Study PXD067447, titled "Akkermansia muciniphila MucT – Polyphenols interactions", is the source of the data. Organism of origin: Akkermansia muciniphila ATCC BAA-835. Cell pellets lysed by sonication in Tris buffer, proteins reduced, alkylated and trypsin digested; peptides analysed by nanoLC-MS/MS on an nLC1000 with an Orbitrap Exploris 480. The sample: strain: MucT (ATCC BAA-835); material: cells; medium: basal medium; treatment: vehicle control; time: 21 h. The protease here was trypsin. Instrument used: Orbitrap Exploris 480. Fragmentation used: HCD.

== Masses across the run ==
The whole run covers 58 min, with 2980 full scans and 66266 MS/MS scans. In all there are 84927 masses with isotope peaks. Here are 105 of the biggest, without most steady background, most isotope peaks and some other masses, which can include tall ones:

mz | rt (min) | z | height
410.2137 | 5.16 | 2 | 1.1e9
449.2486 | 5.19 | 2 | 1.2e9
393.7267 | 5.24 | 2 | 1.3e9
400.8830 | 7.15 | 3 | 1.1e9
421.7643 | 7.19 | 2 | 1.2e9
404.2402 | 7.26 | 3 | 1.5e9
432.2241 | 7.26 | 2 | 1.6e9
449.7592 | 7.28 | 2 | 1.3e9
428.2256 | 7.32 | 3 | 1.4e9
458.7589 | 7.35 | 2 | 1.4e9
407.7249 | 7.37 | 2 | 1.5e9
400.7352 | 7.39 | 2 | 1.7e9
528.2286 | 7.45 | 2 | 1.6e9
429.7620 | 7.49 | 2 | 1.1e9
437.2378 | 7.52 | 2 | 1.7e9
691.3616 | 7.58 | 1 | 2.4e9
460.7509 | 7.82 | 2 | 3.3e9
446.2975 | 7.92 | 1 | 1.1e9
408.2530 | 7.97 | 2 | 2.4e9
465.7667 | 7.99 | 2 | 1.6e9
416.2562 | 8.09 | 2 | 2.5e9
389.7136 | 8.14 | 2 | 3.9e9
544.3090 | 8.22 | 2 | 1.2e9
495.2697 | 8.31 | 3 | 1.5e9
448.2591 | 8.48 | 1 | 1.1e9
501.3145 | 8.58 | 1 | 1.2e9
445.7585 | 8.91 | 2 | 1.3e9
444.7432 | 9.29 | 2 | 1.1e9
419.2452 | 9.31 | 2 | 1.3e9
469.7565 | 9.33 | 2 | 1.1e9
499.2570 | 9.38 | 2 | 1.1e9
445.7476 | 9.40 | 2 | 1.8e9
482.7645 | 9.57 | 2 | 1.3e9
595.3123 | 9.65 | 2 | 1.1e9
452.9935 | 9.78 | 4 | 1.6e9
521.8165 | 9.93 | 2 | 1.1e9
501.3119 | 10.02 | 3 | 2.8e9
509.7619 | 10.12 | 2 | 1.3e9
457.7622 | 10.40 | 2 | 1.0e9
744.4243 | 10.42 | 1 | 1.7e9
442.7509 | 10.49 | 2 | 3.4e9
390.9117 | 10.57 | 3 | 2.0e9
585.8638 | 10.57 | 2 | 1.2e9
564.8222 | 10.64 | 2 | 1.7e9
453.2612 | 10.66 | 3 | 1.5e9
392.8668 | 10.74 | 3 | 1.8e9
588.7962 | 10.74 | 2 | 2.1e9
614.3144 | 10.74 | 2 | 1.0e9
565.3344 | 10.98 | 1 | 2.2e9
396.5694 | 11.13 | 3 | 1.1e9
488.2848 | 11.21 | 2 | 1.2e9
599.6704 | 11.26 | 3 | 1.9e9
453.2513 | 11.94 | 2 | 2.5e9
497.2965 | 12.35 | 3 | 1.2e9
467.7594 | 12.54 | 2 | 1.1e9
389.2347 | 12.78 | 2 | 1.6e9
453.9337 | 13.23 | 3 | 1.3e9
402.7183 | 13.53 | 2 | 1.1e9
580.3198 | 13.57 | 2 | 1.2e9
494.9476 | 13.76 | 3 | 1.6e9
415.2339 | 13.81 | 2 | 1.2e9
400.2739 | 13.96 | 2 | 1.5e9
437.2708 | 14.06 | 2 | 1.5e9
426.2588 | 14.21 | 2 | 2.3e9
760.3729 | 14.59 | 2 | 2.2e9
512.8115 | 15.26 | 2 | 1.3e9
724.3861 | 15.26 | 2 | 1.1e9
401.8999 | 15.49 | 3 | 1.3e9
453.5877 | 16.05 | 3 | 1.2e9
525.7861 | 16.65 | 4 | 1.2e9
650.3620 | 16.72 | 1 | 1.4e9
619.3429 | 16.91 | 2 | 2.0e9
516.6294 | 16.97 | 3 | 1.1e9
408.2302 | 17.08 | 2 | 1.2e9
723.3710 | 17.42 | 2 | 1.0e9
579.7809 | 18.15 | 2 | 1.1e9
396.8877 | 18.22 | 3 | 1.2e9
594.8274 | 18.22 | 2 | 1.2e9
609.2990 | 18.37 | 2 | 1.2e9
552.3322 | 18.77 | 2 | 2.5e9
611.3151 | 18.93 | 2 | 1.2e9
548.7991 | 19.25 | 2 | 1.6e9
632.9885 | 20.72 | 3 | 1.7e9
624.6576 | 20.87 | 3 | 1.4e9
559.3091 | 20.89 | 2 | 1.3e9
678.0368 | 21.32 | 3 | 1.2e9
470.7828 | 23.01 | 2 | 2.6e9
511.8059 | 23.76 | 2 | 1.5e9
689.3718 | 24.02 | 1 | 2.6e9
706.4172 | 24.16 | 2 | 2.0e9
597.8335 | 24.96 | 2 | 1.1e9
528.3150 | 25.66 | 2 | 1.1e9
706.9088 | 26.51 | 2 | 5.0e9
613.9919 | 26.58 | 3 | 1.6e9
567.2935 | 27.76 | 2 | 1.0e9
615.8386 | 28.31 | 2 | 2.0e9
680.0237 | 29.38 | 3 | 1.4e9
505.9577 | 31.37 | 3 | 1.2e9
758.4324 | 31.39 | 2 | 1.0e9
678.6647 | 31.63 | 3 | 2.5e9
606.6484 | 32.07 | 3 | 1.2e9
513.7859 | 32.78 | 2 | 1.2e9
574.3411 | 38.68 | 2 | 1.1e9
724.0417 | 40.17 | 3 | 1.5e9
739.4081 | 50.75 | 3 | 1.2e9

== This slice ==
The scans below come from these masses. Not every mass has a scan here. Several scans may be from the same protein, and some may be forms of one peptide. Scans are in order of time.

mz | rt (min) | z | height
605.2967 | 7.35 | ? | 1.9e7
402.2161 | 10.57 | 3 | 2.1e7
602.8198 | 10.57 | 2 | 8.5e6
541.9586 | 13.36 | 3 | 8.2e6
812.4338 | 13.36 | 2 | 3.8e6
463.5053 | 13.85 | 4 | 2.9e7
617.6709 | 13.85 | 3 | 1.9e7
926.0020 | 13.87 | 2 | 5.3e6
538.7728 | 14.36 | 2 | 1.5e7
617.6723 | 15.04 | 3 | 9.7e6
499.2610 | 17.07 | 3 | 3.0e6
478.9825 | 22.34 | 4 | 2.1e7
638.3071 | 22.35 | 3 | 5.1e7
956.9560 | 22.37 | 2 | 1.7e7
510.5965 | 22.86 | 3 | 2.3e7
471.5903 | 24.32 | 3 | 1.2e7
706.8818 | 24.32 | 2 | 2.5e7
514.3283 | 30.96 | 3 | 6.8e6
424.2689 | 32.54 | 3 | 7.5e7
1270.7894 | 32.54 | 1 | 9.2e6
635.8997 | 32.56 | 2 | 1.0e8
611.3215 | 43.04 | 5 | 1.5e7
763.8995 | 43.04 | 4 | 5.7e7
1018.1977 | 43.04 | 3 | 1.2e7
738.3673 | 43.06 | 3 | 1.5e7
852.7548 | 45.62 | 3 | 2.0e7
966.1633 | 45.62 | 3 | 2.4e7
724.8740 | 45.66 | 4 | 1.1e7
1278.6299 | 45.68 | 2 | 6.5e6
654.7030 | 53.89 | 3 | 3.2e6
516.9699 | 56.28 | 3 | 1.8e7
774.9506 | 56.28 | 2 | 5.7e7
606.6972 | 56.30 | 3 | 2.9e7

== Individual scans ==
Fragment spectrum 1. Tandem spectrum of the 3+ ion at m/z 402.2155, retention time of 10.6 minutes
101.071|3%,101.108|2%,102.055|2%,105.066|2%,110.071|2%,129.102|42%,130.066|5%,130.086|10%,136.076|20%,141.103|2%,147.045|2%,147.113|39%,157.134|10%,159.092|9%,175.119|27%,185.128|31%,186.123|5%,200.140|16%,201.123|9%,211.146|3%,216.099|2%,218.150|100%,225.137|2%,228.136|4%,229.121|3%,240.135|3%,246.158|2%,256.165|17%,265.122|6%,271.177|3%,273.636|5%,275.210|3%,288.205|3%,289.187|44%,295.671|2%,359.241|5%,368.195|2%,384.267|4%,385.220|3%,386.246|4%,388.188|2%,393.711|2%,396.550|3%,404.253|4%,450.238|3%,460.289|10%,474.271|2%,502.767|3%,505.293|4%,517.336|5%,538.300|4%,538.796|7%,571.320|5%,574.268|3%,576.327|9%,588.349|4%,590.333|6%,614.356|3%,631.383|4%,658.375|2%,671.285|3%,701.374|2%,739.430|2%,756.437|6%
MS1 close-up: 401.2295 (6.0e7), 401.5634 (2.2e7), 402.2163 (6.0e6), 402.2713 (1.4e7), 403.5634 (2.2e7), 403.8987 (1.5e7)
What each peak is:
ion	m/z
y1	147.113
y2	275.210
y3	404.253
y4	517.336
y5	631.383
b4	388.188
b5	574.268
y1-H2O	129.102
y1-NH3	130.086
y3-H2O	386.246
y5-NH3	614.356
b6-NH3	671.285
a1	101.108
imm(E)	102.055
imm(W)	159.092
Peptide candidates: {"KDGSWNIEKK": 0.99}
Source protein: glycine--tRNA ligase (Amuc_1774, B2UMN6)
Likely also present: YGKTPAQTALR (3+), giving y1 175.119, y2 288.205, y3 359.241, b4 450.238, y4 460.289, y5 588.349, y7 756.437

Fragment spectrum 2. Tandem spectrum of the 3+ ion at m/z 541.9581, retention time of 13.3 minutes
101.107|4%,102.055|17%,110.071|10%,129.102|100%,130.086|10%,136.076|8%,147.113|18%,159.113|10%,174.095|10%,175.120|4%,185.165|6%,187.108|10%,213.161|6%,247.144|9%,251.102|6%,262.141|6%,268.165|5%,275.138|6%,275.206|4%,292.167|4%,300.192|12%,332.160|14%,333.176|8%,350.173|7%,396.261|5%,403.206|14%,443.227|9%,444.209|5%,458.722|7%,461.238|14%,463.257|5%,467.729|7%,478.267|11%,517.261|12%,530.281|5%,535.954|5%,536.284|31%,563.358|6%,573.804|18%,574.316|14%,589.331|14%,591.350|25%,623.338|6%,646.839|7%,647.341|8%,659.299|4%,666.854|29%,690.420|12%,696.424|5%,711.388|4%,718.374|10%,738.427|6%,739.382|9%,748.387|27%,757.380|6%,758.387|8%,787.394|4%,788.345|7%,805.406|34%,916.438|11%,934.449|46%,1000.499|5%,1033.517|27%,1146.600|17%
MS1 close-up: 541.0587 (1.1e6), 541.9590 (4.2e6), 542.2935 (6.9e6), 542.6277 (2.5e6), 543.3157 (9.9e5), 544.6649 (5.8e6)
What each peak is:
ion	m/z
y1	147.113
y2	262.141
y3	333.176
y4	461.238
y5	589.331
y6	718.374
y7	805.406
y7^2	403.206
y8	934.449
y8^2	467.729
y9	1033.517
y9^2	517.261
y10	1146.600
y10^2	573.804
y11^2	623.338
y12^2	666.854
y13^2	748.387
b2	292.167
b4	478.267
b5	591.350
b6	690.420
b13^2	739.382
y1-H2O	129.102
y1-NH3	130.086
y4-H2O	443.227
y4-NH3	444.209
y7-H2O	787.394
y8-H2O	916.438
y8-H2O^2	458.722
b2-NH3	275.138
a1	101.107
a5	563.358
prec-H2O^3	535.954
prec-NH3^3	536.284
internal SV-CO	159.113
internal VL-CO	185.165
internal SV	187.108
internal VL	213.161
internal YS	251.102
internal SVL	300.192
internal YSV-H2O	332.160
internal YSV	350.173
internal YSVL	463.257
imm(E)	102.055
imm(Y)	136.076
Peptide candidates: {"KYSVLVESEKQADK": 0.99}
Source protein: glycine--tRNA ligase (Amuc_1774, B2UMN6)

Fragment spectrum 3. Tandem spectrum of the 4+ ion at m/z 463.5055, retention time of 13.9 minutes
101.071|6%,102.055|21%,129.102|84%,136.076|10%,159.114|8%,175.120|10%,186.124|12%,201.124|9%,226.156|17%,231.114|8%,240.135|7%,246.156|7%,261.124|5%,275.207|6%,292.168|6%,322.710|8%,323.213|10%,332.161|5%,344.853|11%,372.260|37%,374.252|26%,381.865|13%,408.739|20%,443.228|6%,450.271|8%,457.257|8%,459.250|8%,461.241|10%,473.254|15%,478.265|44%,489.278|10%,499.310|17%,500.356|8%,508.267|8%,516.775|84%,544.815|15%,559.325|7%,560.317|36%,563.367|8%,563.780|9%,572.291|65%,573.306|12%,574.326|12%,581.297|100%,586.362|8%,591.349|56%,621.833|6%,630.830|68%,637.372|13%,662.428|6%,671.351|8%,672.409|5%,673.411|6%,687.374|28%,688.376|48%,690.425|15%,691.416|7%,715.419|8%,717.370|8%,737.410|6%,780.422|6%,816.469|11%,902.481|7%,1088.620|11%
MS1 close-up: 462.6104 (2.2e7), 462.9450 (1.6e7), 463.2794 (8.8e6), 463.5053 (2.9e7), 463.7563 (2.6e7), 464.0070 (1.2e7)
Relative to scan 2, the neutral mass is about 227.14 Da heavier. Recurring here: scan 2's b2, b4, b5 and b6. Moved by the same mass: scan 2's y1 to 374.252 (y3 here), y2 to 489.278 (y4 here), y3 to 560.317 (y5 here), y4 to 688.376 (y6 here), y5 to 816.469 (y7 here).
What each peak is:
ion	m/z
y1	175.120
y2	246.156
y3	374.252
y4	489.278
y5	560.317
y6	688.376
y7	816.469
y7^2	408.739
y8^2	473.254
y9^2	516.775
y9^3	344.853
y10^2	581.297
y11^2	630.830
y12^2	687.374
y14^2	780.422
b2	292.168
b4	478.265
b5	591.349
b6	690.425
y6-NH3	671.351
y9-NH3^2	508.267
y10-H2O^2	572.291
y11-H2O^2	621.833
b4-NH3	461.241
b5-NH3	574.326
b6-H2O	672.409
a4	450.271
a6	662.428
prec-NH3^4	459.250
internal KQAD	443.228
imm(Q)	101.071
imm(E)	102.055
imm(Y)	136.076
Peptide candidates: {"KYSVLVESEKQADKAR": 0.99}
Source protein: glycine--tRNA ligase (Amuc_1774, B2UMN6)

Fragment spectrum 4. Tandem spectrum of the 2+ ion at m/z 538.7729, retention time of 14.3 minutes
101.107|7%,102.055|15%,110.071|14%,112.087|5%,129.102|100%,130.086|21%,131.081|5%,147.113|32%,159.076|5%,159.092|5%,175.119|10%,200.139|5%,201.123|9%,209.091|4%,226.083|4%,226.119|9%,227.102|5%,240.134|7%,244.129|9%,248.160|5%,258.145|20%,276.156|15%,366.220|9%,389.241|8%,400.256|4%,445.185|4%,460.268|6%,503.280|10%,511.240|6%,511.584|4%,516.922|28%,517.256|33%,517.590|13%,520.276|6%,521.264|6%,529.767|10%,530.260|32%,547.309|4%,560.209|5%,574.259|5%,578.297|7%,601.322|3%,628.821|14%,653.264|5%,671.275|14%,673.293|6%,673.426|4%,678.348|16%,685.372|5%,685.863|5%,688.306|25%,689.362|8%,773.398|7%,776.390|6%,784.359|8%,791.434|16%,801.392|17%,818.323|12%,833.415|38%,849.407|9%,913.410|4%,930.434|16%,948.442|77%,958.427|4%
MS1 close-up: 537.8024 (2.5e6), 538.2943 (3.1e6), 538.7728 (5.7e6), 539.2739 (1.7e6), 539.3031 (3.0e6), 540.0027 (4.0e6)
Relative to scan 1, the neutral mass is about 128.09 Da lighter. The peaks in common include scan 1's b5 and y1. Moved by the same mass: that scan's y3 to 276.156 (y2 here), y4 to 389.241 (y3 here), y5 to 503.280 (y4 here).
What each peak is:
ion	m/z
y1	147.113
y2	276.156
y3	389.241
y4	503.280
y5	689.362
y6	776.390
y7	833.415
y8	948.442
b2	244.129
b5	574.259
b6	688.306
b7	801.392
b8	930.434
y1-H2O	129.102
y1-NH3	130.086
y2-H2O	258.145
b2-H2O	226.119
b2-NH3	227.102
b6-NH3	671.275
b7-NH3	784.359
b8-NH3	913.410
a1	101.107
a7	773.398
prec-H2O^2	529.767
prec-NH3^2	530.260
internal GSWN	445.185
imm(E)	102.055
imm(W)	159.092
Peptide candidates: {"KDGSWNIEK": 0.99}
Source protein: glycine--tRNA ligase (Amuc_1774, B2UMN6)

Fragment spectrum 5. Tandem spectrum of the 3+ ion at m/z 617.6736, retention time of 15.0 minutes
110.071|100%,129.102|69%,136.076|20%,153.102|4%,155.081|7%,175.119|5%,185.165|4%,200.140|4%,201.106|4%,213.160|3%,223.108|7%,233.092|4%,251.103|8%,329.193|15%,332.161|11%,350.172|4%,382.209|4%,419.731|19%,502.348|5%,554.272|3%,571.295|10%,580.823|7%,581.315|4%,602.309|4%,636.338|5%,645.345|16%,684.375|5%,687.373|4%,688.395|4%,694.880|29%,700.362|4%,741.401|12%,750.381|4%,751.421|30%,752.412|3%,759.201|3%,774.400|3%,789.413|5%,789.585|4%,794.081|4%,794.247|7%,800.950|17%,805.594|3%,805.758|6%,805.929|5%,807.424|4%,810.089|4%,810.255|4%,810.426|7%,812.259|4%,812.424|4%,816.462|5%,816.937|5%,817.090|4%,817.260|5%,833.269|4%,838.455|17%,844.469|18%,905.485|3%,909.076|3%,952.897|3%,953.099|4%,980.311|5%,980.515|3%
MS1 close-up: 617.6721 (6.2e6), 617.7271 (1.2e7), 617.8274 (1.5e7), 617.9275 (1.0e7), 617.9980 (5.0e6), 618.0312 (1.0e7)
What each peak is:
ion	m/z
y4	502.348
y7	816.462
y10^2	580.823
y11^2	645.345
y12^2	694.880
y13^2	751.421
y14^2	800.950
y15^2	844.469
b2	251.103
b3	350.172
y1-H2O	129.102
y11-H2O^2	636.338
b2-H2O	233.092
b3-H2O	332.161
a2	223.108
imm(Y)	136.076
Peptide candidates: {"YSVLVESEKQADKARK": 0.99}
Source protein: glycine--tRNA ligase (Amuc_1774, B2UMN6)

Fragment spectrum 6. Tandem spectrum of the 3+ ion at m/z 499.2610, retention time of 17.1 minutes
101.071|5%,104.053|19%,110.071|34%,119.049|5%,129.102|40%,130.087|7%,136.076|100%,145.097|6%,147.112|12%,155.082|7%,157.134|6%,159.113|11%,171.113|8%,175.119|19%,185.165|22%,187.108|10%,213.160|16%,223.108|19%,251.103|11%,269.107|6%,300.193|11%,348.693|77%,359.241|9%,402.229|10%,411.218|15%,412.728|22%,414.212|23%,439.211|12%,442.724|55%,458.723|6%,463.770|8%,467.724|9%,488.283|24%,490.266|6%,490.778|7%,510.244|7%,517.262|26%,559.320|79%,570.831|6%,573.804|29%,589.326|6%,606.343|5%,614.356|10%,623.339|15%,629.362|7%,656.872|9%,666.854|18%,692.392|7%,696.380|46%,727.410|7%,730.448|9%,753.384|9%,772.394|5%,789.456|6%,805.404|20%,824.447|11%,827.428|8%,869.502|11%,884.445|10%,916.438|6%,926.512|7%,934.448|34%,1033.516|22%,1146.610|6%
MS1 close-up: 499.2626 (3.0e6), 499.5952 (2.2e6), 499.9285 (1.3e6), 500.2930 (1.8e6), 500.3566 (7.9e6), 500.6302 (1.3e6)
Relative to scan 2, this peptide measures about 128.09 Da lighter. Recurring here: scan 2's y8, y8^2, y9, y9^2, y10, y10^2, y11^2 and y12^2.
What each peak is:
ion	m/z
y1	147.112
y5	589.326
y7	805.404
y8	934.448
y8^2	467.724
y9	1033.516
y9^2	517.262
y10	1146.610
y10^2	573.804
y11^2	623.339
y12^2	666.854
b2	251.103
y1-H2O	129.102
y1-NH3	130.087
y8-H2O	916.438
y8-H2O^2	458.723
a2	223.108
internal SVL	300.193
imm(Q)	101.071
imm(Y)	136.076
Peptide candidates: {"YSVLVESEKQADK": 0.99}
Source protein: glycine--tRNA ligase (Amuc_1774, B2UMN6)

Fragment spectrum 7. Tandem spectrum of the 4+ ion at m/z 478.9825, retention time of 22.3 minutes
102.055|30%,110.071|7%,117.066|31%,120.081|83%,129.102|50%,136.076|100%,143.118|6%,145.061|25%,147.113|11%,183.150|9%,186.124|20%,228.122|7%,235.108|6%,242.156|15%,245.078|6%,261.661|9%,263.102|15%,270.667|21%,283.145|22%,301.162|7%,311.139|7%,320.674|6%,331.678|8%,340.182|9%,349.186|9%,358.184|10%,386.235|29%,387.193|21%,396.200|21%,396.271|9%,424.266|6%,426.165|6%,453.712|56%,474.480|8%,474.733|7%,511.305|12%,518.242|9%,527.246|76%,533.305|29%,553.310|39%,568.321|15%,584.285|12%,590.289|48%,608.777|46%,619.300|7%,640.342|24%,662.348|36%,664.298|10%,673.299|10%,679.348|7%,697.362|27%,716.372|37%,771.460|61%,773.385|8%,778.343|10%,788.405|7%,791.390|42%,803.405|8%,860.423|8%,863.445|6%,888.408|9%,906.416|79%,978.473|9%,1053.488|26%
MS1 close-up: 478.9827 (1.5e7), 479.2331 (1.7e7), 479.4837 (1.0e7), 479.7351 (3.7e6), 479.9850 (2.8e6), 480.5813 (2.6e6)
What each peak is:
ion	m/z
y1	147.113
y4	533.305
y5	662.348
y5^2	331.678
y6	791.390
y6^2	396.200
y7	906.416
y7^2	453.712
y8	1053.488
y8^2	527.246
y9^2	608.777
y10^2	673.299
y14^3	590.289
y15^3	619.300
b2	145.061
b4	358.184
b5^2	228.122
b6	568.321
b7	697.362
b7^2	349.186
b8	860.423
y1-H2O	129.102
y6-H2O	773.385
y6-H2O^2	387.193
y7-H2O	888.408
y8-H2O^2	518.242
y10-H2O^2	664.298
b7-H2O	679.348
b7-H2O^2	340.182
a2	117.066
prec-H2O^4	474.480
internal FD-CO	235.108
internal DE	245.078
internal FD	263.102
internal YF-CO	283.145
internal SGR	301.162
internal YF	311.139
internal GRPL	424.266
internal YFD	426.165
imm(E)	102.055
imm(F)	120.081
imm(Y)	136.076
prec-H2O^4 isotope	474.733
Peptide candidates: {"GSGRPLEYFDEETREK": 0.99}
Source protein: glycine--tRNA ligase (Amuc_1774, B2UMN6)

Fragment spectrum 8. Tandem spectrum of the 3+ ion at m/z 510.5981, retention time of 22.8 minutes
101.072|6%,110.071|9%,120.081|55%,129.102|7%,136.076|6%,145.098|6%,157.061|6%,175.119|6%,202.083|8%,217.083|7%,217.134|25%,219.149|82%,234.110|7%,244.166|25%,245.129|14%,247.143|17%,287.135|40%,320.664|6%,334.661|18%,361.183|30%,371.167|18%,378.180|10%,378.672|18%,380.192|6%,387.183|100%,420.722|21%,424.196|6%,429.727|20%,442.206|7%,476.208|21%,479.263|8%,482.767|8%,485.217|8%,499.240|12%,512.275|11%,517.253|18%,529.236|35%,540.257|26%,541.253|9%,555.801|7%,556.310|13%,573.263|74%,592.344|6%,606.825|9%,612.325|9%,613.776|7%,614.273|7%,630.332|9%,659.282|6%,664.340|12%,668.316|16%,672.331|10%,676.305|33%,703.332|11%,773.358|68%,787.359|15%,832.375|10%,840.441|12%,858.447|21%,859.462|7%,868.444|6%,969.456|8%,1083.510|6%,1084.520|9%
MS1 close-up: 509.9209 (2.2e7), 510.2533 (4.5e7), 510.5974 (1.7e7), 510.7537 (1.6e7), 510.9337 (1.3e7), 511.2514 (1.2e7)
What each peak is:
ion	m/z
y1	175.119
y3	361.183
y4	476.208
y5	573.263
y5^2	287.135
y6	672.331
y7	787.359
b3	380.192
b4	517.253
b5	630.332
b7	858.447
b7^2	429.727
b8^2	479.263
b4-H2O	499.240
b5-H2O	612.325
b7-H2O	840.441
b7-H2O^2	420.722
imm(H)	110.071
Peptide candidates: {"EHIHILDVPDGER": 0.50, "EHIHLLDVPDGER": 0.50}
The I/L forms fit the peaks equally well.
Source protein: glycine--tRNA ligase (Amuc_1774, B2UMN6)
Likely also present: FVPFSAHQS (2+), giving y2 234.110, b2 247.143, y3 371.167, y4 442.206, y5 529.236, y6 676.305, y7 773.358

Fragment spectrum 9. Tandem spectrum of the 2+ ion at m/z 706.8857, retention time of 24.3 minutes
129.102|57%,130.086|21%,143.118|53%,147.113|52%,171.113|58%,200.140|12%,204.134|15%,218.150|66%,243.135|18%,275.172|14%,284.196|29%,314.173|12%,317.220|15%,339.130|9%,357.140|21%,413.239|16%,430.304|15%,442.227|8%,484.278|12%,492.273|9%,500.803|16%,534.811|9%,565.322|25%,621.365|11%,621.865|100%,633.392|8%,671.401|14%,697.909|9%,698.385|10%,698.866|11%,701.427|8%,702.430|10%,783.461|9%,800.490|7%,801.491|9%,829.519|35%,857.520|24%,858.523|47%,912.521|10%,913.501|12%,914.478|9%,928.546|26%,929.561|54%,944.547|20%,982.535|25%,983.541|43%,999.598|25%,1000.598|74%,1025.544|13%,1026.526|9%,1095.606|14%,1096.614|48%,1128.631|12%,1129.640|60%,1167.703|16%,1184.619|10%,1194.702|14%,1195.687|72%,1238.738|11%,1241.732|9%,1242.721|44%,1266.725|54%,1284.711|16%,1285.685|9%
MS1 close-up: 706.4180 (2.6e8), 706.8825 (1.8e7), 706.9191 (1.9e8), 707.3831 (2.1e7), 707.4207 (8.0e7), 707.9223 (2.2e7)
What each peak is:
ion	m/z
y1	147.113
y2	204.134
y3	275.172
y1-H2O	129.102
y1-NH3	130.086
Peptide candidates: {"KTAAQYYAQLAGK": 0.90}
Source protein: glycine--tRNA ligase (Amuc_1774, B2UMN6)
Likely also present: AVLEAAGVRDIVAK (2+), giving b2 171.113, y2 218.150, b3 284.196, y3 317.220, b4 413.239, y4 430.304, b5 484.278, y6 701.427, y8 857.520, b10 982.535, y10 999.598, y11 1128.631

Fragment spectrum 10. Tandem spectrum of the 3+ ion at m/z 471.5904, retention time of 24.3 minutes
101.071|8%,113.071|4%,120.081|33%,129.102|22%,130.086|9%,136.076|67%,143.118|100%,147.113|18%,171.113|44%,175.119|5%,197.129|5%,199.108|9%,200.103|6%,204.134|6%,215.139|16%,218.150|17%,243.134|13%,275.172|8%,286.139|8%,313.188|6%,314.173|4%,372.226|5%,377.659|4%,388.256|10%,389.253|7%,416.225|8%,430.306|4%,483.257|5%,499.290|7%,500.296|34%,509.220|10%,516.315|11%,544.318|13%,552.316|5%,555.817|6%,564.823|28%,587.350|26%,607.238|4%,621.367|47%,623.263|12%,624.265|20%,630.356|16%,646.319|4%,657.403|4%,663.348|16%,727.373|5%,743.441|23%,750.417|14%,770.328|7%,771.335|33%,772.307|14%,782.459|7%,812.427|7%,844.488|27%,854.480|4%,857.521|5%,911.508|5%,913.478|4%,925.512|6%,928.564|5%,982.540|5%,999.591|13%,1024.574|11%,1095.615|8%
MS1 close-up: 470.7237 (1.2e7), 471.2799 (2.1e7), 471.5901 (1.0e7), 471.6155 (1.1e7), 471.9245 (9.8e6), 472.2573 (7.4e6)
The same neutral mass as scan 9, at another charge and at about the same time. Shared peaks include that scan's y1, y2 and y3.
What each peak is:
ion	m/z
y1	147.113
y2	204.134
y3	275.172
y4	388.256
y5	516.315
y6	587.350
y7	750.417
y8	913.478
b4	372.226
b6	663.348
y1-H2O	129.102
y1-NH3	130.086
y5-NH3	499.290
b5-NH3	483.257
b6-NH3	646.319
internal AQL	313.188
imm(Q)	101.071
imm(Y)	136.076
Peptide candidates: {"KTAAQYYAQLAGK": 0.99}
Source protein: glycine--tRNA ligase (Amuc_1774, B2UMN6)
Likely also present: AVLEAAGVRDIVAK (3+), giving b2 171.113, y2 218.150, y4 430.306, y8 857.521, y9 928.564, b10 982.540, y10 999.591, b11 1095.615

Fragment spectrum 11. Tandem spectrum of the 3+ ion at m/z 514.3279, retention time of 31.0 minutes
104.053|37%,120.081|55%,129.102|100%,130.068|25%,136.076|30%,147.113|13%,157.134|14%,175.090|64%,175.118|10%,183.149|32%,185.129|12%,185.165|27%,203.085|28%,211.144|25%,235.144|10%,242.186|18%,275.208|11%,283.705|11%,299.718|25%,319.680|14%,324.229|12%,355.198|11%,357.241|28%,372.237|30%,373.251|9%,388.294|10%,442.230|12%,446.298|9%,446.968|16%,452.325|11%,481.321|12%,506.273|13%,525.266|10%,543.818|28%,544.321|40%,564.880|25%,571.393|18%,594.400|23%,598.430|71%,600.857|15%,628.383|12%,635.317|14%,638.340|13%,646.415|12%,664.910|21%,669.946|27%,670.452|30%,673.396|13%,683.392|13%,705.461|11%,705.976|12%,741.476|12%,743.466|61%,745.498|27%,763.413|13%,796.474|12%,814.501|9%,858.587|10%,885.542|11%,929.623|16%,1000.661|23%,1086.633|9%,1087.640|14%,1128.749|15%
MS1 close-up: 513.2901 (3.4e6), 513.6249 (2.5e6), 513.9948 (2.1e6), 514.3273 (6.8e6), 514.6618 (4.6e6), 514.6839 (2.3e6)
What each peak is:
ion	m/z
y1	147.113
y2	275.208
y3	388.294
y5	598.430
y5^2	299.718
y6	745.498
y6^2	373.251
y7	858.587
y8	929.623
y9	1000.661
y10	1128.749
y10^2	564.880
y12^2	669.946
y12^3	446.968
y13^2	705.461
b2	203.085
b7	683.392
b8	796.474
y1-H2O	129.102
a2	175.090
internal PLL	324.229
internal PLLK	452.325
internal PIKAAI	594.400
imm(M)	104.053
imm(F)	120.081
y12^2 isotope	670.452
Peptide candidates: {"MAPIKAAIFPLLKK": 0.99}
Source protein: glycine--tRNA ligase (Amuc_1774, B2UMN6)

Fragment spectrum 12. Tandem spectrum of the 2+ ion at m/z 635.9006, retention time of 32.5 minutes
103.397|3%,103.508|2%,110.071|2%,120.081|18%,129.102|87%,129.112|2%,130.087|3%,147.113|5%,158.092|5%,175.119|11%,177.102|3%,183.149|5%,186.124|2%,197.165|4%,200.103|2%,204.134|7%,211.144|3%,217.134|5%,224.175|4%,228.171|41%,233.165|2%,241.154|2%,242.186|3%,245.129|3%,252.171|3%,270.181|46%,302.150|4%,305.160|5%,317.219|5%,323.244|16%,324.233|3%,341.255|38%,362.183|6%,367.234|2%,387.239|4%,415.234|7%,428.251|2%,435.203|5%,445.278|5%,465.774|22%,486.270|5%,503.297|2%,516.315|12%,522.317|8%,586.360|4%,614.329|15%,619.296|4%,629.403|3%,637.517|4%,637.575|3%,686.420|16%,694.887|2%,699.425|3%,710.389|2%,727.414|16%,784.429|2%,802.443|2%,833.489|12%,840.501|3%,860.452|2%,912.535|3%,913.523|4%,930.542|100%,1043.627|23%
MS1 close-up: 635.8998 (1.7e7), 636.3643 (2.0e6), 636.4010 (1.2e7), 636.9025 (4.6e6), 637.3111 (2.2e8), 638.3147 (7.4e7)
What each peak is:
ion	m/z
y1	147.113
y2	204.134
y3	317.219
y4	445.278
y5	516.315
y6	629.403
y7	686.420
y8	833.489
y9	930.542
y9^2	465.774
y10	1043.627
y10^2	522.317
y11^2	586.360
b2	228.171
b3	341.255
y1-H2O	129.102
y1-NH3	130.087
y2-H2O	186.124
y4-NH3	428.251
y9-NH3	913.523
b2-NH3	211.144
b3-H2O	323.244
internal AQ	200.103
internal PF-CO	217.134
internal KL	242.186
internal PF	245.129
internal PFG	302.150
internal LPFG	415.234
internal PFGIA	486.270
internal PFGIAQ	614.329
imm(F)	120.081
Peptide candidates: {"VKLPFGIAQIGK": 0.99}
Source protein: glycine--tRNA ligase (Amuc_1774, B2UMN6)

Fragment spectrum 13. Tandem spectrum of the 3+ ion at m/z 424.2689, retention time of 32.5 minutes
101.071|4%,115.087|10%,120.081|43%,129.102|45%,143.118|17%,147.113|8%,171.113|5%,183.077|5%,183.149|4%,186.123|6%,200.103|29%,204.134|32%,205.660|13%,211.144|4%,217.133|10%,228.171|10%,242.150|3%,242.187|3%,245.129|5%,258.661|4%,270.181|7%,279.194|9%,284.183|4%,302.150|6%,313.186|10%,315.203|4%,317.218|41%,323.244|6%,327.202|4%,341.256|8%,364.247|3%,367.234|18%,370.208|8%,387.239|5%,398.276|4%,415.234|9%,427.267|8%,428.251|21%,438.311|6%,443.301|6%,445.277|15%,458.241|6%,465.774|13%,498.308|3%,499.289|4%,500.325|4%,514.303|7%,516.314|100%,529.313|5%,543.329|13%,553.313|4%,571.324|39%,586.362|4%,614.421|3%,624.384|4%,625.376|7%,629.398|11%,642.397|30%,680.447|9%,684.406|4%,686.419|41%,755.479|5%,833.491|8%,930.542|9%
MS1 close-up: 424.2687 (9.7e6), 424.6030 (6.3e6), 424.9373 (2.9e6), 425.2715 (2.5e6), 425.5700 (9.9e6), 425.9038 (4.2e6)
Same neutral mass as scan 12, in a different charge state and at about the same time. Shared peaks include that scan's y4, y5, y6, y7, y8, y9, y9^2 and y11^2.
What each peak is:
ion	m/z
y1	147.113
y2	204.134
y3	317.218
y4	445.277
y5	516.314
y5^2	258.661
y6	629.398
y6^2	315.203
y7	686.419
y8	833.491
y9	930.542
y9^2	465.774
y11^2	586.362
b2	228.171
b3	341.256
b4	438.311
b6	642.397
b7	755.479
y1-H2O	129.102
y2-H2O	186.123
y4-H2O	427.267
y4-NH3	428.251
y5-NH3	499.289
b2-NH3	211.144
b3-H2O	323.244
b5-H2O^2	284.183
b6-H2O	624.384
b6-NH3	625.376
b6-NH3^2	313.186
internal GI-CO	143.118
internal GI	171.113
internal AQ	200.103
internal PF-CO	217.133
internal QI	242.150
internal KL	242.187
internal PF	245.129
internal PFG	302.150
internal GIAQ	370.208
internal LPFG	415.234
imm(Q)	101.071
imm(F)	120.081
Peptide candidates: {"VKLPFGIAQIGK": 0.99}
Source protein: glycine--tRNA ligase (Amuc_1774, B2UMN6)

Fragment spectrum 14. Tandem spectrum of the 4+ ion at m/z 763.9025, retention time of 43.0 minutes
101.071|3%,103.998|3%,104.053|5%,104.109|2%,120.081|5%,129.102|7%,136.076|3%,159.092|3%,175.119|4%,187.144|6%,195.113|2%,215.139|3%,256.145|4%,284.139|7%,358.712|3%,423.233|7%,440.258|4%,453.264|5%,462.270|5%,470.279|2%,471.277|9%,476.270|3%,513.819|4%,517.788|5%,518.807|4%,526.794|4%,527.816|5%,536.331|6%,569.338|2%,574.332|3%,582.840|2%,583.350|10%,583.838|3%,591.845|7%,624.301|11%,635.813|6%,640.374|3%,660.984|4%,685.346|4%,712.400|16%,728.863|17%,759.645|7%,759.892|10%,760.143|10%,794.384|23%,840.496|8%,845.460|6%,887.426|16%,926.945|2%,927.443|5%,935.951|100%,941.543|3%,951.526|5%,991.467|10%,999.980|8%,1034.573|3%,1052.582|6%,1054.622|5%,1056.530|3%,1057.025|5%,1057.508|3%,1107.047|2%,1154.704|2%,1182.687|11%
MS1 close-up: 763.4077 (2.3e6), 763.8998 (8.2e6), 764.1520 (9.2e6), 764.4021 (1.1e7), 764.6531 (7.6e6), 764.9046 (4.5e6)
What each peak is:
ion	m/z
y1	175.119
y7^2	358.712
y8	845.460
y8^2	423.233
y11^2	635.813
y12^2	685.346
y13^2	728.863
y14^2	794.384
y15^2	887.426
y16^2	935.951
y16^3	624.301
y17^2	999.980
y18^2	1056.530
y19^2	1107.047
b4	470.279
b6	712.400
b7	840.496
b8	941.543
b8^2	471.277
b9	1054.622
b9^2	527.816
b10	1182.687
b10^2	591.845
b11^2	640.374
y16-H2O^2	926.945
y16-NH3^2	927.443
y17-NH3^2	991.467
b8-H2O^2	462.270
b9-H2O^2	518.807
b10-H2O^2	582.840
prec-NH3^4	759.645
internal TL-CO	187.144
internal TL	215.139
internal PW-CO	256.145
internal PW	284.139
imm(Q)	101.071
imm(M)	104.053
imm(F)	120.081
imm(Y)	136.076
imm(W)	159.092
prec-NH3^4 isotope	759.892
prec-NH3^4 2nd isotope	760.143
y18^2 isotope	1057.025
Peptide candidates: {"IAREIEKTLQPWMSVFYDETGAVGRR": 0.99}
Source protein: glycine--tRNA ligase (Amuc_1774, B2UMN6)

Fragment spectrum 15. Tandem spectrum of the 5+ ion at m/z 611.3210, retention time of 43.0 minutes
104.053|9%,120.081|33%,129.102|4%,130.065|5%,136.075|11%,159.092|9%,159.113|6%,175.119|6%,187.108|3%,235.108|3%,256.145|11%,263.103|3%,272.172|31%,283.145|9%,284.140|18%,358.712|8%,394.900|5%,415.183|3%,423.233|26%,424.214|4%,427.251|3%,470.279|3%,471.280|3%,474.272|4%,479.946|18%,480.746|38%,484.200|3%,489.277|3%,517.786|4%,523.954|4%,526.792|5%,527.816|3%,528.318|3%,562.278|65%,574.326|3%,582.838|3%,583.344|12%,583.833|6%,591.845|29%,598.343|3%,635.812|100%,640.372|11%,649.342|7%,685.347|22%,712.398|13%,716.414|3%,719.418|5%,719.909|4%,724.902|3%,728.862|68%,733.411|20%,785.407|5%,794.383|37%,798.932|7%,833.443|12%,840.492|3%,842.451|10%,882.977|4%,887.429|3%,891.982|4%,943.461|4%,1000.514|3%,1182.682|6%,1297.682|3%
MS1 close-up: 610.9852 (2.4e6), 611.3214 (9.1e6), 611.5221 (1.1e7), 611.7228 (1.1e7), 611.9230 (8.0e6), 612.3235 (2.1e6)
The same neutral mass as scan 14, at another charge and at about the same time. Recurring here: that scan's y1, y7^2, y8^2, y11^2, y12^2, y13^2, y14^2 and y15^2.
What each peak is:
ion	m/z
y1	175.119
y7	716.414
y7^2	358.712
y8^2	423.233
y9^2	480.746
y10^2	562.278
y11^2	635.812
y11^3	424.214
y12^2	685.347
y13^2	728.862
y14^2	794.383
y15^2	887.429
b6	712.398
b7	840.492
b9^2	527.816
b10	1182.682
b10^2	591.845
b10^3	394.900
b11^2	640.372
b11^3	427.251
b12^2	733.411
b12^3	489.277
b13^2	798.932
b14^2	842.451
b15^2	891.982
y6-NH3	598.343
y9-NH3	943.461
b10-H2O^2	582.838
b12-NH3^2	724.902
b14-H2O^2	833.443
b15-H2O^2	882.977
internal SV-CO	159.113
internal SV	187.108
internal PW-CO	256.145
internal PW	284.140
internal PWM	415.183
imm(M)	104.053
imm(F)	120.081
imm(Y)	136.075
imm(W)	159.092
b9^2 isotope	528.318
Peptide candidates: {"IAREIEKTLQPWMSVFYDETGAVGRR": 0.99}
Source protein: glycine--tRNA ligase (Amuc_1774, B2UMN6)

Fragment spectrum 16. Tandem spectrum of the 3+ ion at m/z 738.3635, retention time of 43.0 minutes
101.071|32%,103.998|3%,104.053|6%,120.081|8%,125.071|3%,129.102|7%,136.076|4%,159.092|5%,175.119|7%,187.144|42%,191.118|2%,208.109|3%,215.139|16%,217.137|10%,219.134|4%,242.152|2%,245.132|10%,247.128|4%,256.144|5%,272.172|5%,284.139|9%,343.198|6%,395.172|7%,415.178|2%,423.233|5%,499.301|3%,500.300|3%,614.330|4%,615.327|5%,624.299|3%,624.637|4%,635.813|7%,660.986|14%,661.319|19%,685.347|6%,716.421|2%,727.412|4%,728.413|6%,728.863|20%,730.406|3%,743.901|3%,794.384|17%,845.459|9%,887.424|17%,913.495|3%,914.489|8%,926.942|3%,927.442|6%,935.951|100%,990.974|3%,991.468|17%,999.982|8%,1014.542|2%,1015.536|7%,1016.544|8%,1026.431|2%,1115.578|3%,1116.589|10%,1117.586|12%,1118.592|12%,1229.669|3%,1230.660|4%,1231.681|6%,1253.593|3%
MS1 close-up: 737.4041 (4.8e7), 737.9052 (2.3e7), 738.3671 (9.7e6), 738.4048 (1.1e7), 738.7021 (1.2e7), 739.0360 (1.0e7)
Compared with scan 15, this peptide measures about 839.50 Da lighter. Recurring here: scan 15's y1, y7, y8^2, y11^2, y12^2, y13^2, y14^2 and y15^2.
What each peak is:
ion	m/z
y1	175.119
y7	716.421
y8	845.459
y8^2	423.233
y11^2	635.813
y12^2	685.347
y13^2	728.863
y14^2	794.384
y15^2	887.424
y16^2	935.951
y16^3	624.299
y17^2	999.982
b2	215.139
b3	343.198
b10	1253.593
y16-H2O^2	926.942
y16-NH3^2	927.442
y17-H2O^2	990.974
y17-NH3^2	991.468
a2	187.144
internal LQ	242.152
internal PW-CO	256.144
internal PW	284.139
internal PWM	415.178
imm(Q)	101.071
imm(M)	104.053
imm(F)	120.081
imm(Y)	136.076
imm(W)	159.092
y16^3 isotope	624.637
Peptide candidates: {"TLQPWMSVFYDETGAVGRR": 0.99}
Source protein: glycine--tRNA ligase (Amuc_1774, B2UMN6)

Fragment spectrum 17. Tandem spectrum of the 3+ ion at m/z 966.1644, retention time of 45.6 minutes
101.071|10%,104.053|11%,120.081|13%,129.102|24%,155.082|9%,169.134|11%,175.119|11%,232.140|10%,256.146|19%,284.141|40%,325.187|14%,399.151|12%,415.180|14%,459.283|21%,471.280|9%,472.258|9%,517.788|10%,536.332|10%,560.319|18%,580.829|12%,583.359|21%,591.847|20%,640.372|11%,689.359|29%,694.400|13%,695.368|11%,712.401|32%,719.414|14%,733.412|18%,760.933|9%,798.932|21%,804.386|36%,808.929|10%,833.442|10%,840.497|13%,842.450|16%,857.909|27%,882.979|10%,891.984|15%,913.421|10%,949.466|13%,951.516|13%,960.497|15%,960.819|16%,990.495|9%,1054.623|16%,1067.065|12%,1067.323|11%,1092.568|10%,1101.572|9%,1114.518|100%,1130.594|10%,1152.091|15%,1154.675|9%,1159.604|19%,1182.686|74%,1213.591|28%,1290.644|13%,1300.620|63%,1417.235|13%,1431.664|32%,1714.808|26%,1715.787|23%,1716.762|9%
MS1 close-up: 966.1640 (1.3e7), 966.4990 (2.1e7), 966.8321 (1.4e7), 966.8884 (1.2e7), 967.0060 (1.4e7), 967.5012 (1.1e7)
Relative to scan 15, the neutral mass is about 156.10 Da lighter. The peaks in common include scan 15's b10, b10^2, b11^2, b12^2, b13^2, b14^2, b15^2 and y1. Moved by the same mass: that scan's y7 to 560.319 (y6 here).
What each peak is:
ion	m/z
y1	175.119
y2	232.140
y6	560.319
y7	689.359
y8	804.386
y10	1114.518
y11	1213.591
y12	1300.620
y13	1431.664
y15	1714.808
y15^2	857.909
b5	583.359
b6	712.401
b7	840.497
b8^2	471.280
b9	1054.623
b10	1182.686
b10^2	591.847
b11^2	640.372
b12^2	733.412
b13^2	798.932
b14^2	842.450
b15^2	891.984
y16-NH3^2	913.421
b6-NH3	695.368
b14-H2O^2	833.442
b15-H2O^2	882.979
prec-NH3^3	960.497
internal PW-CO	256.146
internal PW	284.141
internal PWM	415.180
imm(Q)	101.071
imm(M)	104.053
imm(F)	120.081
Peptide candidates: {"IAREIEKTLQPWMSVFYDETGAVGR": 0.99}
Source protein: glycine--tRNA ligase (Amuc_1774, B2UMN6)

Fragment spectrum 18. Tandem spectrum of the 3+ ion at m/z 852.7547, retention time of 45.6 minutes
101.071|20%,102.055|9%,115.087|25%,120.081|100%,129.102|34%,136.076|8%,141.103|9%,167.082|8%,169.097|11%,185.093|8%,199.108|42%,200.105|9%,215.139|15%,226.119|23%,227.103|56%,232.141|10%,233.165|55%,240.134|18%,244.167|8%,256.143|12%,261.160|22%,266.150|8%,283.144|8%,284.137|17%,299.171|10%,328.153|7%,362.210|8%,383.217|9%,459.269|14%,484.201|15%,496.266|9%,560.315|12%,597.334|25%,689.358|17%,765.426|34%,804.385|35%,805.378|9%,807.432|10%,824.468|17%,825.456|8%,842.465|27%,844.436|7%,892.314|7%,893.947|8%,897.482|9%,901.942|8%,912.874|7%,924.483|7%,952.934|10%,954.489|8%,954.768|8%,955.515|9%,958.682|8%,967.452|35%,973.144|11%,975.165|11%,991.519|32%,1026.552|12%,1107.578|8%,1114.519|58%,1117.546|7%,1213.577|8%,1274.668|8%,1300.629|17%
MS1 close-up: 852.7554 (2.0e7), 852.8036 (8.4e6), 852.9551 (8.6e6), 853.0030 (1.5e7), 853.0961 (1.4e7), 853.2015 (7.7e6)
Relative to scan 17, the neutral mass is about 340.23 Da lighter. Shared peaks include that scan's y2, y6, y7, y8, y10, y11 and y12. Moved by the same mass: scan 17's b10 to 842.465 (b7 here).
What each peak is:
ion	m/z
y2	232.141
y5	459.269
y6	560.315
y7	689.358
y8	804.385
y9	967.452
y10	1114.519
y11	1213.577
y12	1300.629
b7	842.465
b9-H2O	1107.578
a1	102.055
a2	215.139
imm(Q)	101.071
imm(F)	120.081
imm(Y)	136.076
Peptide candidates: {"EIEKTLQPWMSVFYDETGAVGR": 0.90}
Source protein: glycine--tRNA ligase (Amuc_1774, B2UMN6)

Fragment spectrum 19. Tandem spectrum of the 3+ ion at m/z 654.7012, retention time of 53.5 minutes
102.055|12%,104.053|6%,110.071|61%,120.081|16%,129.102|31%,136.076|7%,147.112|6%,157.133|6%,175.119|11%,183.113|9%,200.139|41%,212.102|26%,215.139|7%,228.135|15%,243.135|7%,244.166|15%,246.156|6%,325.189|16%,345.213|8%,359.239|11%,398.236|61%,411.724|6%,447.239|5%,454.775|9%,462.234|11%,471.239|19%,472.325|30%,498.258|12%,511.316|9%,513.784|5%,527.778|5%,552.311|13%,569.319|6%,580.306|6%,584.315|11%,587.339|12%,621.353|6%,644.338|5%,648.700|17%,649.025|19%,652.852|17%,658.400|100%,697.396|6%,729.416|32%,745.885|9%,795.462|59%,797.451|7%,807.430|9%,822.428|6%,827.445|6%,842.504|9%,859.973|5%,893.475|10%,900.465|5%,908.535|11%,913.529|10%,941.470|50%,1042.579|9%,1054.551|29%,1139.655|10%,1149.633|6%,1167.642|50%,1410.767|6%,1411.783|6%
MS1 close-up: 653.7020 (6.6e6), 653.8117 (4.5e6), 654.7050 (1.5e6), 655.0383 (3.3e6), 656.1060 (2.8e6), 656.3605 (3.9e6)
What each peak is:
ion	m/z
y1	175.119
y2	246.156
y3	359.239
y4	472.325
y5	658.400
y6	795.462
y6^2	398.236
y7	908.535
y7^2	454.775
y8^2	511.316
b5	584.315
b6	697.396
b8	941.470
b8^2	471.239
b9	1054.551
b9^2	527.778
b10	1167.642
b11^2	652.852
b12^2	745.885
b8-H2O^2	462.234
b10-H2O	1149.633
b11-NH3^2	644.338
prec-H2O^3	648.700
prec-NH3^3	649.025
internal IE-CO	215.139
internal IE	243.135
imm(E)	102.055
imm(H)	110.071
Peptide candidates: {"QERVAIEDLLHWLIAR": 0.99}
Source protein: glycine--tRNA ligase (Amuc_1774, B2UMN6)
Likely also present: NLPNIPGTIEALAALETPK (3+), giving y1 147.112, b2 228.135, y2 244.166, b3 325.189, y3 345.213, b5 552.311, y5 587.339, y7 729.416, y9 913.529, y10 1042.579

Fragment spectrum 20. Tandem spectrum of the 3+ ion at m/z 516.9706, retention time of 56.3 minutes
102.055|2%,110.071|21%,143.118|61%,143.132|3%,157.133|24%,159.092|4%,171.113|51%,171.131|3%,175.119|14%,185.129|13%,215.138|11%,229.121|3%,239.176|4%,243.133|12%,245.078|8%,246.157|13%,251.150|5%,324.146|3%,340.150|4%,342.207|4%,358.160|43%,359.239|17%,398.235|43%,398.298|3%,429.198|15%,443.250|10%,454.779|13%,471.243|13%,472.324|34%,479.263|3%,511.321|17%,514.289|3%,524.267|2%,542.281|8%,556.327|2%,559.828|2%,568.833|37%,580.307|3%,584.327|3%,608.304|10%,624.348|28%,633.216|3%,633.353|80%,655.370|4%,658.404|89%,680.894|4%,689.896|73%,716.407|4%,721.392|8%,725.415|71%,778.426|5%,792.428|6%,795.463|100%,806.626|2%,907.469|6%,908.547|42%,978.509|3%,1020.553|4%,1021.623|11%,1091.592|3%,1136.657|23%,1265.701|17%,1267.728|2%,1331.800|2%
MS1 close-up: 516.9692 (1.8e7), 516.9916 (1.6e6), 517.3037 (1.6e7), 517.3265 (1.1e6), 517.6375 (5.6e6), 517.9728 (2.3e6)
Relative to scan 19, this peptide measures about 413.19 Da lighter. The peaks in common include that scan's y3, y4, y5, y6, y6^2, y7, y7^2 and y8^2.
What each peak is:
ion	m/z
y1	175.119
y2	246.157
y3	359.239
y4	472.324
y5	658.404
y6	795.463
y6^2	398.235
y7	908.547
y7^2	454.779
y8	1021.623
y8^2	511.321
y9	1136.657
y9^2	568.833
y10	1265.701
y10^2	633.353
y11^2	689.896
y12^2	725.415
b2	171.113
y9-H2O^2	559.828
y10-H2O^2	624.348
y11-H2O^2	680.894
y12-H2O^2	716.407
a2	143.118
internal AI-CO	157.133
internal AI	185.129
internal IE-CO	215.138
internal IE	243.133
internal ED	245.078
internal LH	251.150
internal HW	324.146
internal IED-H2O	340.150
internal IED	358.160
internal AIED	429.198
internal IEDL	471.243
internal DLLH	479.263
imm(E)	102.055
imm(H)	110.071
imm(W)	159.092
Peptide candidates: {"VAIEDLLHWLIAR": 0.99}
Source protein: glycine--tRNA ligase (Amuc_1774, B2UMN6)

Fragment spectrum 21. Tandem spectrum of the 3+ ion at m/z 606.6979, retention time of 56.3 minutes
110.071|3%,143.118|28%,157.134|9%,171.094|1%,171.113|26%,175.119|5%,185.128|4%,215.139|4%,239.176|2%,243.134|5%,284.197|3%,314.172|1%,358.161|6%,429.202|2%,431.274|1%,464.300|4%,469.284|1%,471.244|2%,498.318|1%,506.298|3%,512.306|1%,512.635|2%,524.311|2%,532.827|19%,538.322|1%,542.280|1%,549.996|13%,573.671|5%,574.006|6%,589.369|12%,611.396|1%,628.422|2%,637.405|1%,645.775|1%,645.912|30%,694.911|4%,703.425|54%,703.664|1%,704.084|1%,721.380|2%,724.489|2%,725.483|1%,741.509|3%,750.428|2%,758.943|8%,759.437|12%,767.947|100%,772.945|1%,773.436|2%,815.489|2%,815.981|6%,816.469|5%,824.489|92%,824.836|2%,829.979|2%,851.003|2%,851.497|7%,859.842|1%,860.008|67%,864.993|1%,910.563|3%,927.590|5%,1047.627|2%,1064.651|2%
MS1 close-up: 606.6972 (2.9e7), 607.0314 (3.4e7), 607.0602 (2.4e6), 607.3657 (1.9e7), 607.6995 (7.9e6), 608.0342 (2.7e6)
Against scan 20, this peptide measures about 269.18 Da heavier. Shared peaks include scan 20's b2 and y1. Moved by the same mass, divided by the ion's charge: that scan's y3 to 628.422 (y5 here), y4 to 741.509 (y6 here), y5 to 927.590 (y7 here), y6 to 1064.651 (y8 here), y6^2 to 532.827 (y8^2 here).
What each peak is:
ion	m/z
y1	175.119
y5	628.422
y6	741.509
y7	927.590
y7^2	464.300
y8	1064.651
y8^2	532.827
y9^2	589.369
y10^2	645.912
y11^2	703.425
y12^2	767.947
y13^2	824.489
y13^3	549.996
y14^2	860.008
y14^3	573.671
b2	171.113
b3	284.197
y4-NH3	498.318
y5-NH3	611.396
y6-NH3	724.489
y7-NH3	910.563
y8-NH3	1047.627
y8-NH3^2	524.311
y11-NH3^2	694.911
y12-H2O^2	758.943
y12-NH3^2	759.437
y13-H2O^2	815.489
y13-NH3^2	815.981
y14-H2O^2	851.003
y14-NH3^2	851.497
a2	143.118
internal AI-CO	157.134
internal AI	185.128
internal IE-CO	215.139
internal IE	243.134
internal AIE	314.172
internal IED	358.161
internal AIED	429.202
internal IEDL	471.244
imm(H)	110.071
y14^3 isotope	574.006
Peptide candidates: {"VAIEDLLHWLIARIR": 0.99}
Source protein: glycine--tRNA ligase (Amuc_1774, B2UMN6)

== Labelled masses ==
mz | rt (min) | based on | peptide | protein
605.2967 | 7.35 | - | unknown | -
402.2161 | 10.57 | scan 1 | KDGSWNIEKK | glycine--tRNA ligase (B2UMN6)
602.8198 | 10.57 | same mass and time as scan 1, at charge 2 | KDGSWNIEKK | glycine--tRNA ligase (B2UMN6)
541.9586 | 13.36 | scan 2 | KYSVLVESEKQADK | glycine--tRNA ligase (B2UMN6)
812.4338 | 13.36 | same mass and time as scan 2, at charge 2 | KYSVLVESEKQADK | glycine--tRNA ligase (B2UMN6)
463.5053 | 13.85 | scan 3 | KYSVLVESEKQADKAR | glycine--tRNA ligase (B2UMN6)
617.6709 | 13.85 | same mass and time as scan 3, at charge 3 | KYSVLVESEKQADKAR | glycine--tRNA ligase (B2UMN6)
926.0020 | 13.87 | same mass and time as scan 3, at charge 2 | KYSVLVESEKQADKAR | glycine--tRNA ligase (B2UMN6)
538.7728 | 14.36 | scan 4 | KDGSWNIEK | glycine--tRNA ligase (B2UMN6)
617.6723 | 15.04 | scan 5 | YSVLVESEKQADKARK | glycine--tRNA ligase (B2UMN6)
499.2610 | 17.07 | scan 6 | YSVLVESEKQADK | glycine--tRNA ligase (B2UMN6)
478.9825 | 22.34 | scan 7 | GSGRPLEYFDEETREK | glycine--tRNA ligase (B2UMN6)
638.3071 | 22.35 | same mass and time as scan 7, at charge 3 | GSGRPLEYFDEETREK | glycine--tRNA ligase (B2UMN6)
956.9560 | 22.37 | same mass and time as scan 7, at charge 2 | GSGRPLEYFDEETREK | glycine--tRNA ligase (B2UMN6)
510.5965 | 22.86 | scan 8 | EHIHILDVPDGER (I or L uncertain) | glycine--tRNA ligase (B2UMN6)
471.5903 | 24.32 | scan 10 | KTAAQYYAQLAGK | glycine--tRNA ligase (B2UMN6)
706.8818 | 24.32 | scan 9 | KTAAQYYAQLAGK | glycine--tRNA ligase (B2UMN6)
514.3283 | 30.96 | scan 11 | MAPIKAAIFPLLKK | glycine--tRNA ligase (B2UMN6)
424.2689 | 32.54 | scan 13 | VKLPFGIAQIGK | glycine--tRNA ligase (B2UMN6)
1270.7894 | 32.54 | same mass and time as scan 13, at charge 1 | VKLPFGIAQIGK | glycine--tRNA ligase (B2UMN6)
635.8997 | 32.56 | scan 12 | VKLPFGIAQIGK | glycine--tRNA ligase (B2UMN6)
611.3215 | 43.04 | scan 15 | IAREIEKTLQPWMSVFYDETGAVGRR | glycine--tRNA ligase (B2UMN6)
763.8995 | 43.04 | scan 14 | IAREIEKTLQPWMSVFYDETGAVGRR | glycine--tRNA ligase (B2UMN6)
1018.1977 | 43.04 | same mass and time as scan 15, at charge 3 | IAREIEKTLQPWMSVFYDETGAVGRR | glycine--tRNA ligase (B2UMN6)
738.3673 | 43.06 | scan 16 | TLQPWMSVFYDETGAVGRR | glycine--tRNA ligase (B2UMN6)
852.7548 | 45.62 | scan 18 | EIEKTLQPWMSVFYDETGAVGR | glycine--tRNA ligase (B2UMN6)
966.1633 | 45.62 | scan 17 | IAREIEKTLQPWMSVFYDETGAVGR | glycine--tRNA ligase (B2UMN6)
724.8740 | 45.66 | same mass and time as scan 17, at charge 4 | IAREIEKTLQPWMSVFYDETGAVGR | glycine--tRNA ligase (B2UMN6)
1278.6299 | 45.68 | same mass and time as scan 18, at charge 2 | EIEKTLQPWMSVFYDETGAVGR | glycine--tRNA ligase (B2UMN6)
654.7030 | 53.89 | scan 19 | QERVAIEDLLHWLIAR | glycine--tRNA ligase (B2UMN6)
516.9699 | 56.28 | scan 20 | VAIEDLLHWLIAR | glycine--tRNA ligase (B2UMN6)
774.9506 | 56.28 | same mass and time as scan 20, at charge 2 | VAIEDLLHWLIAR | glycine--tRNA ligase (B2UMN6)
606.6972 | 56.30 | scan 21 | VAIEDLLHWLIARIR | glycine--tRNA ligase (B2UMN6)

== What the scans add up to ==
- Scans 1, 2, 3, 4, 5, 6, 7, 8, 9, 10, 11, 12, 13, 14, 15, 16, 17, 18, 19, 20 and 21: 18 peptides of glycine--tRNA ligase (Amuc_1774, B2UMN6). These scans cover residues 125-162, 243-254, 309-321, 359-374, 422-435, 442-467 and 508-525 of its 525 residues.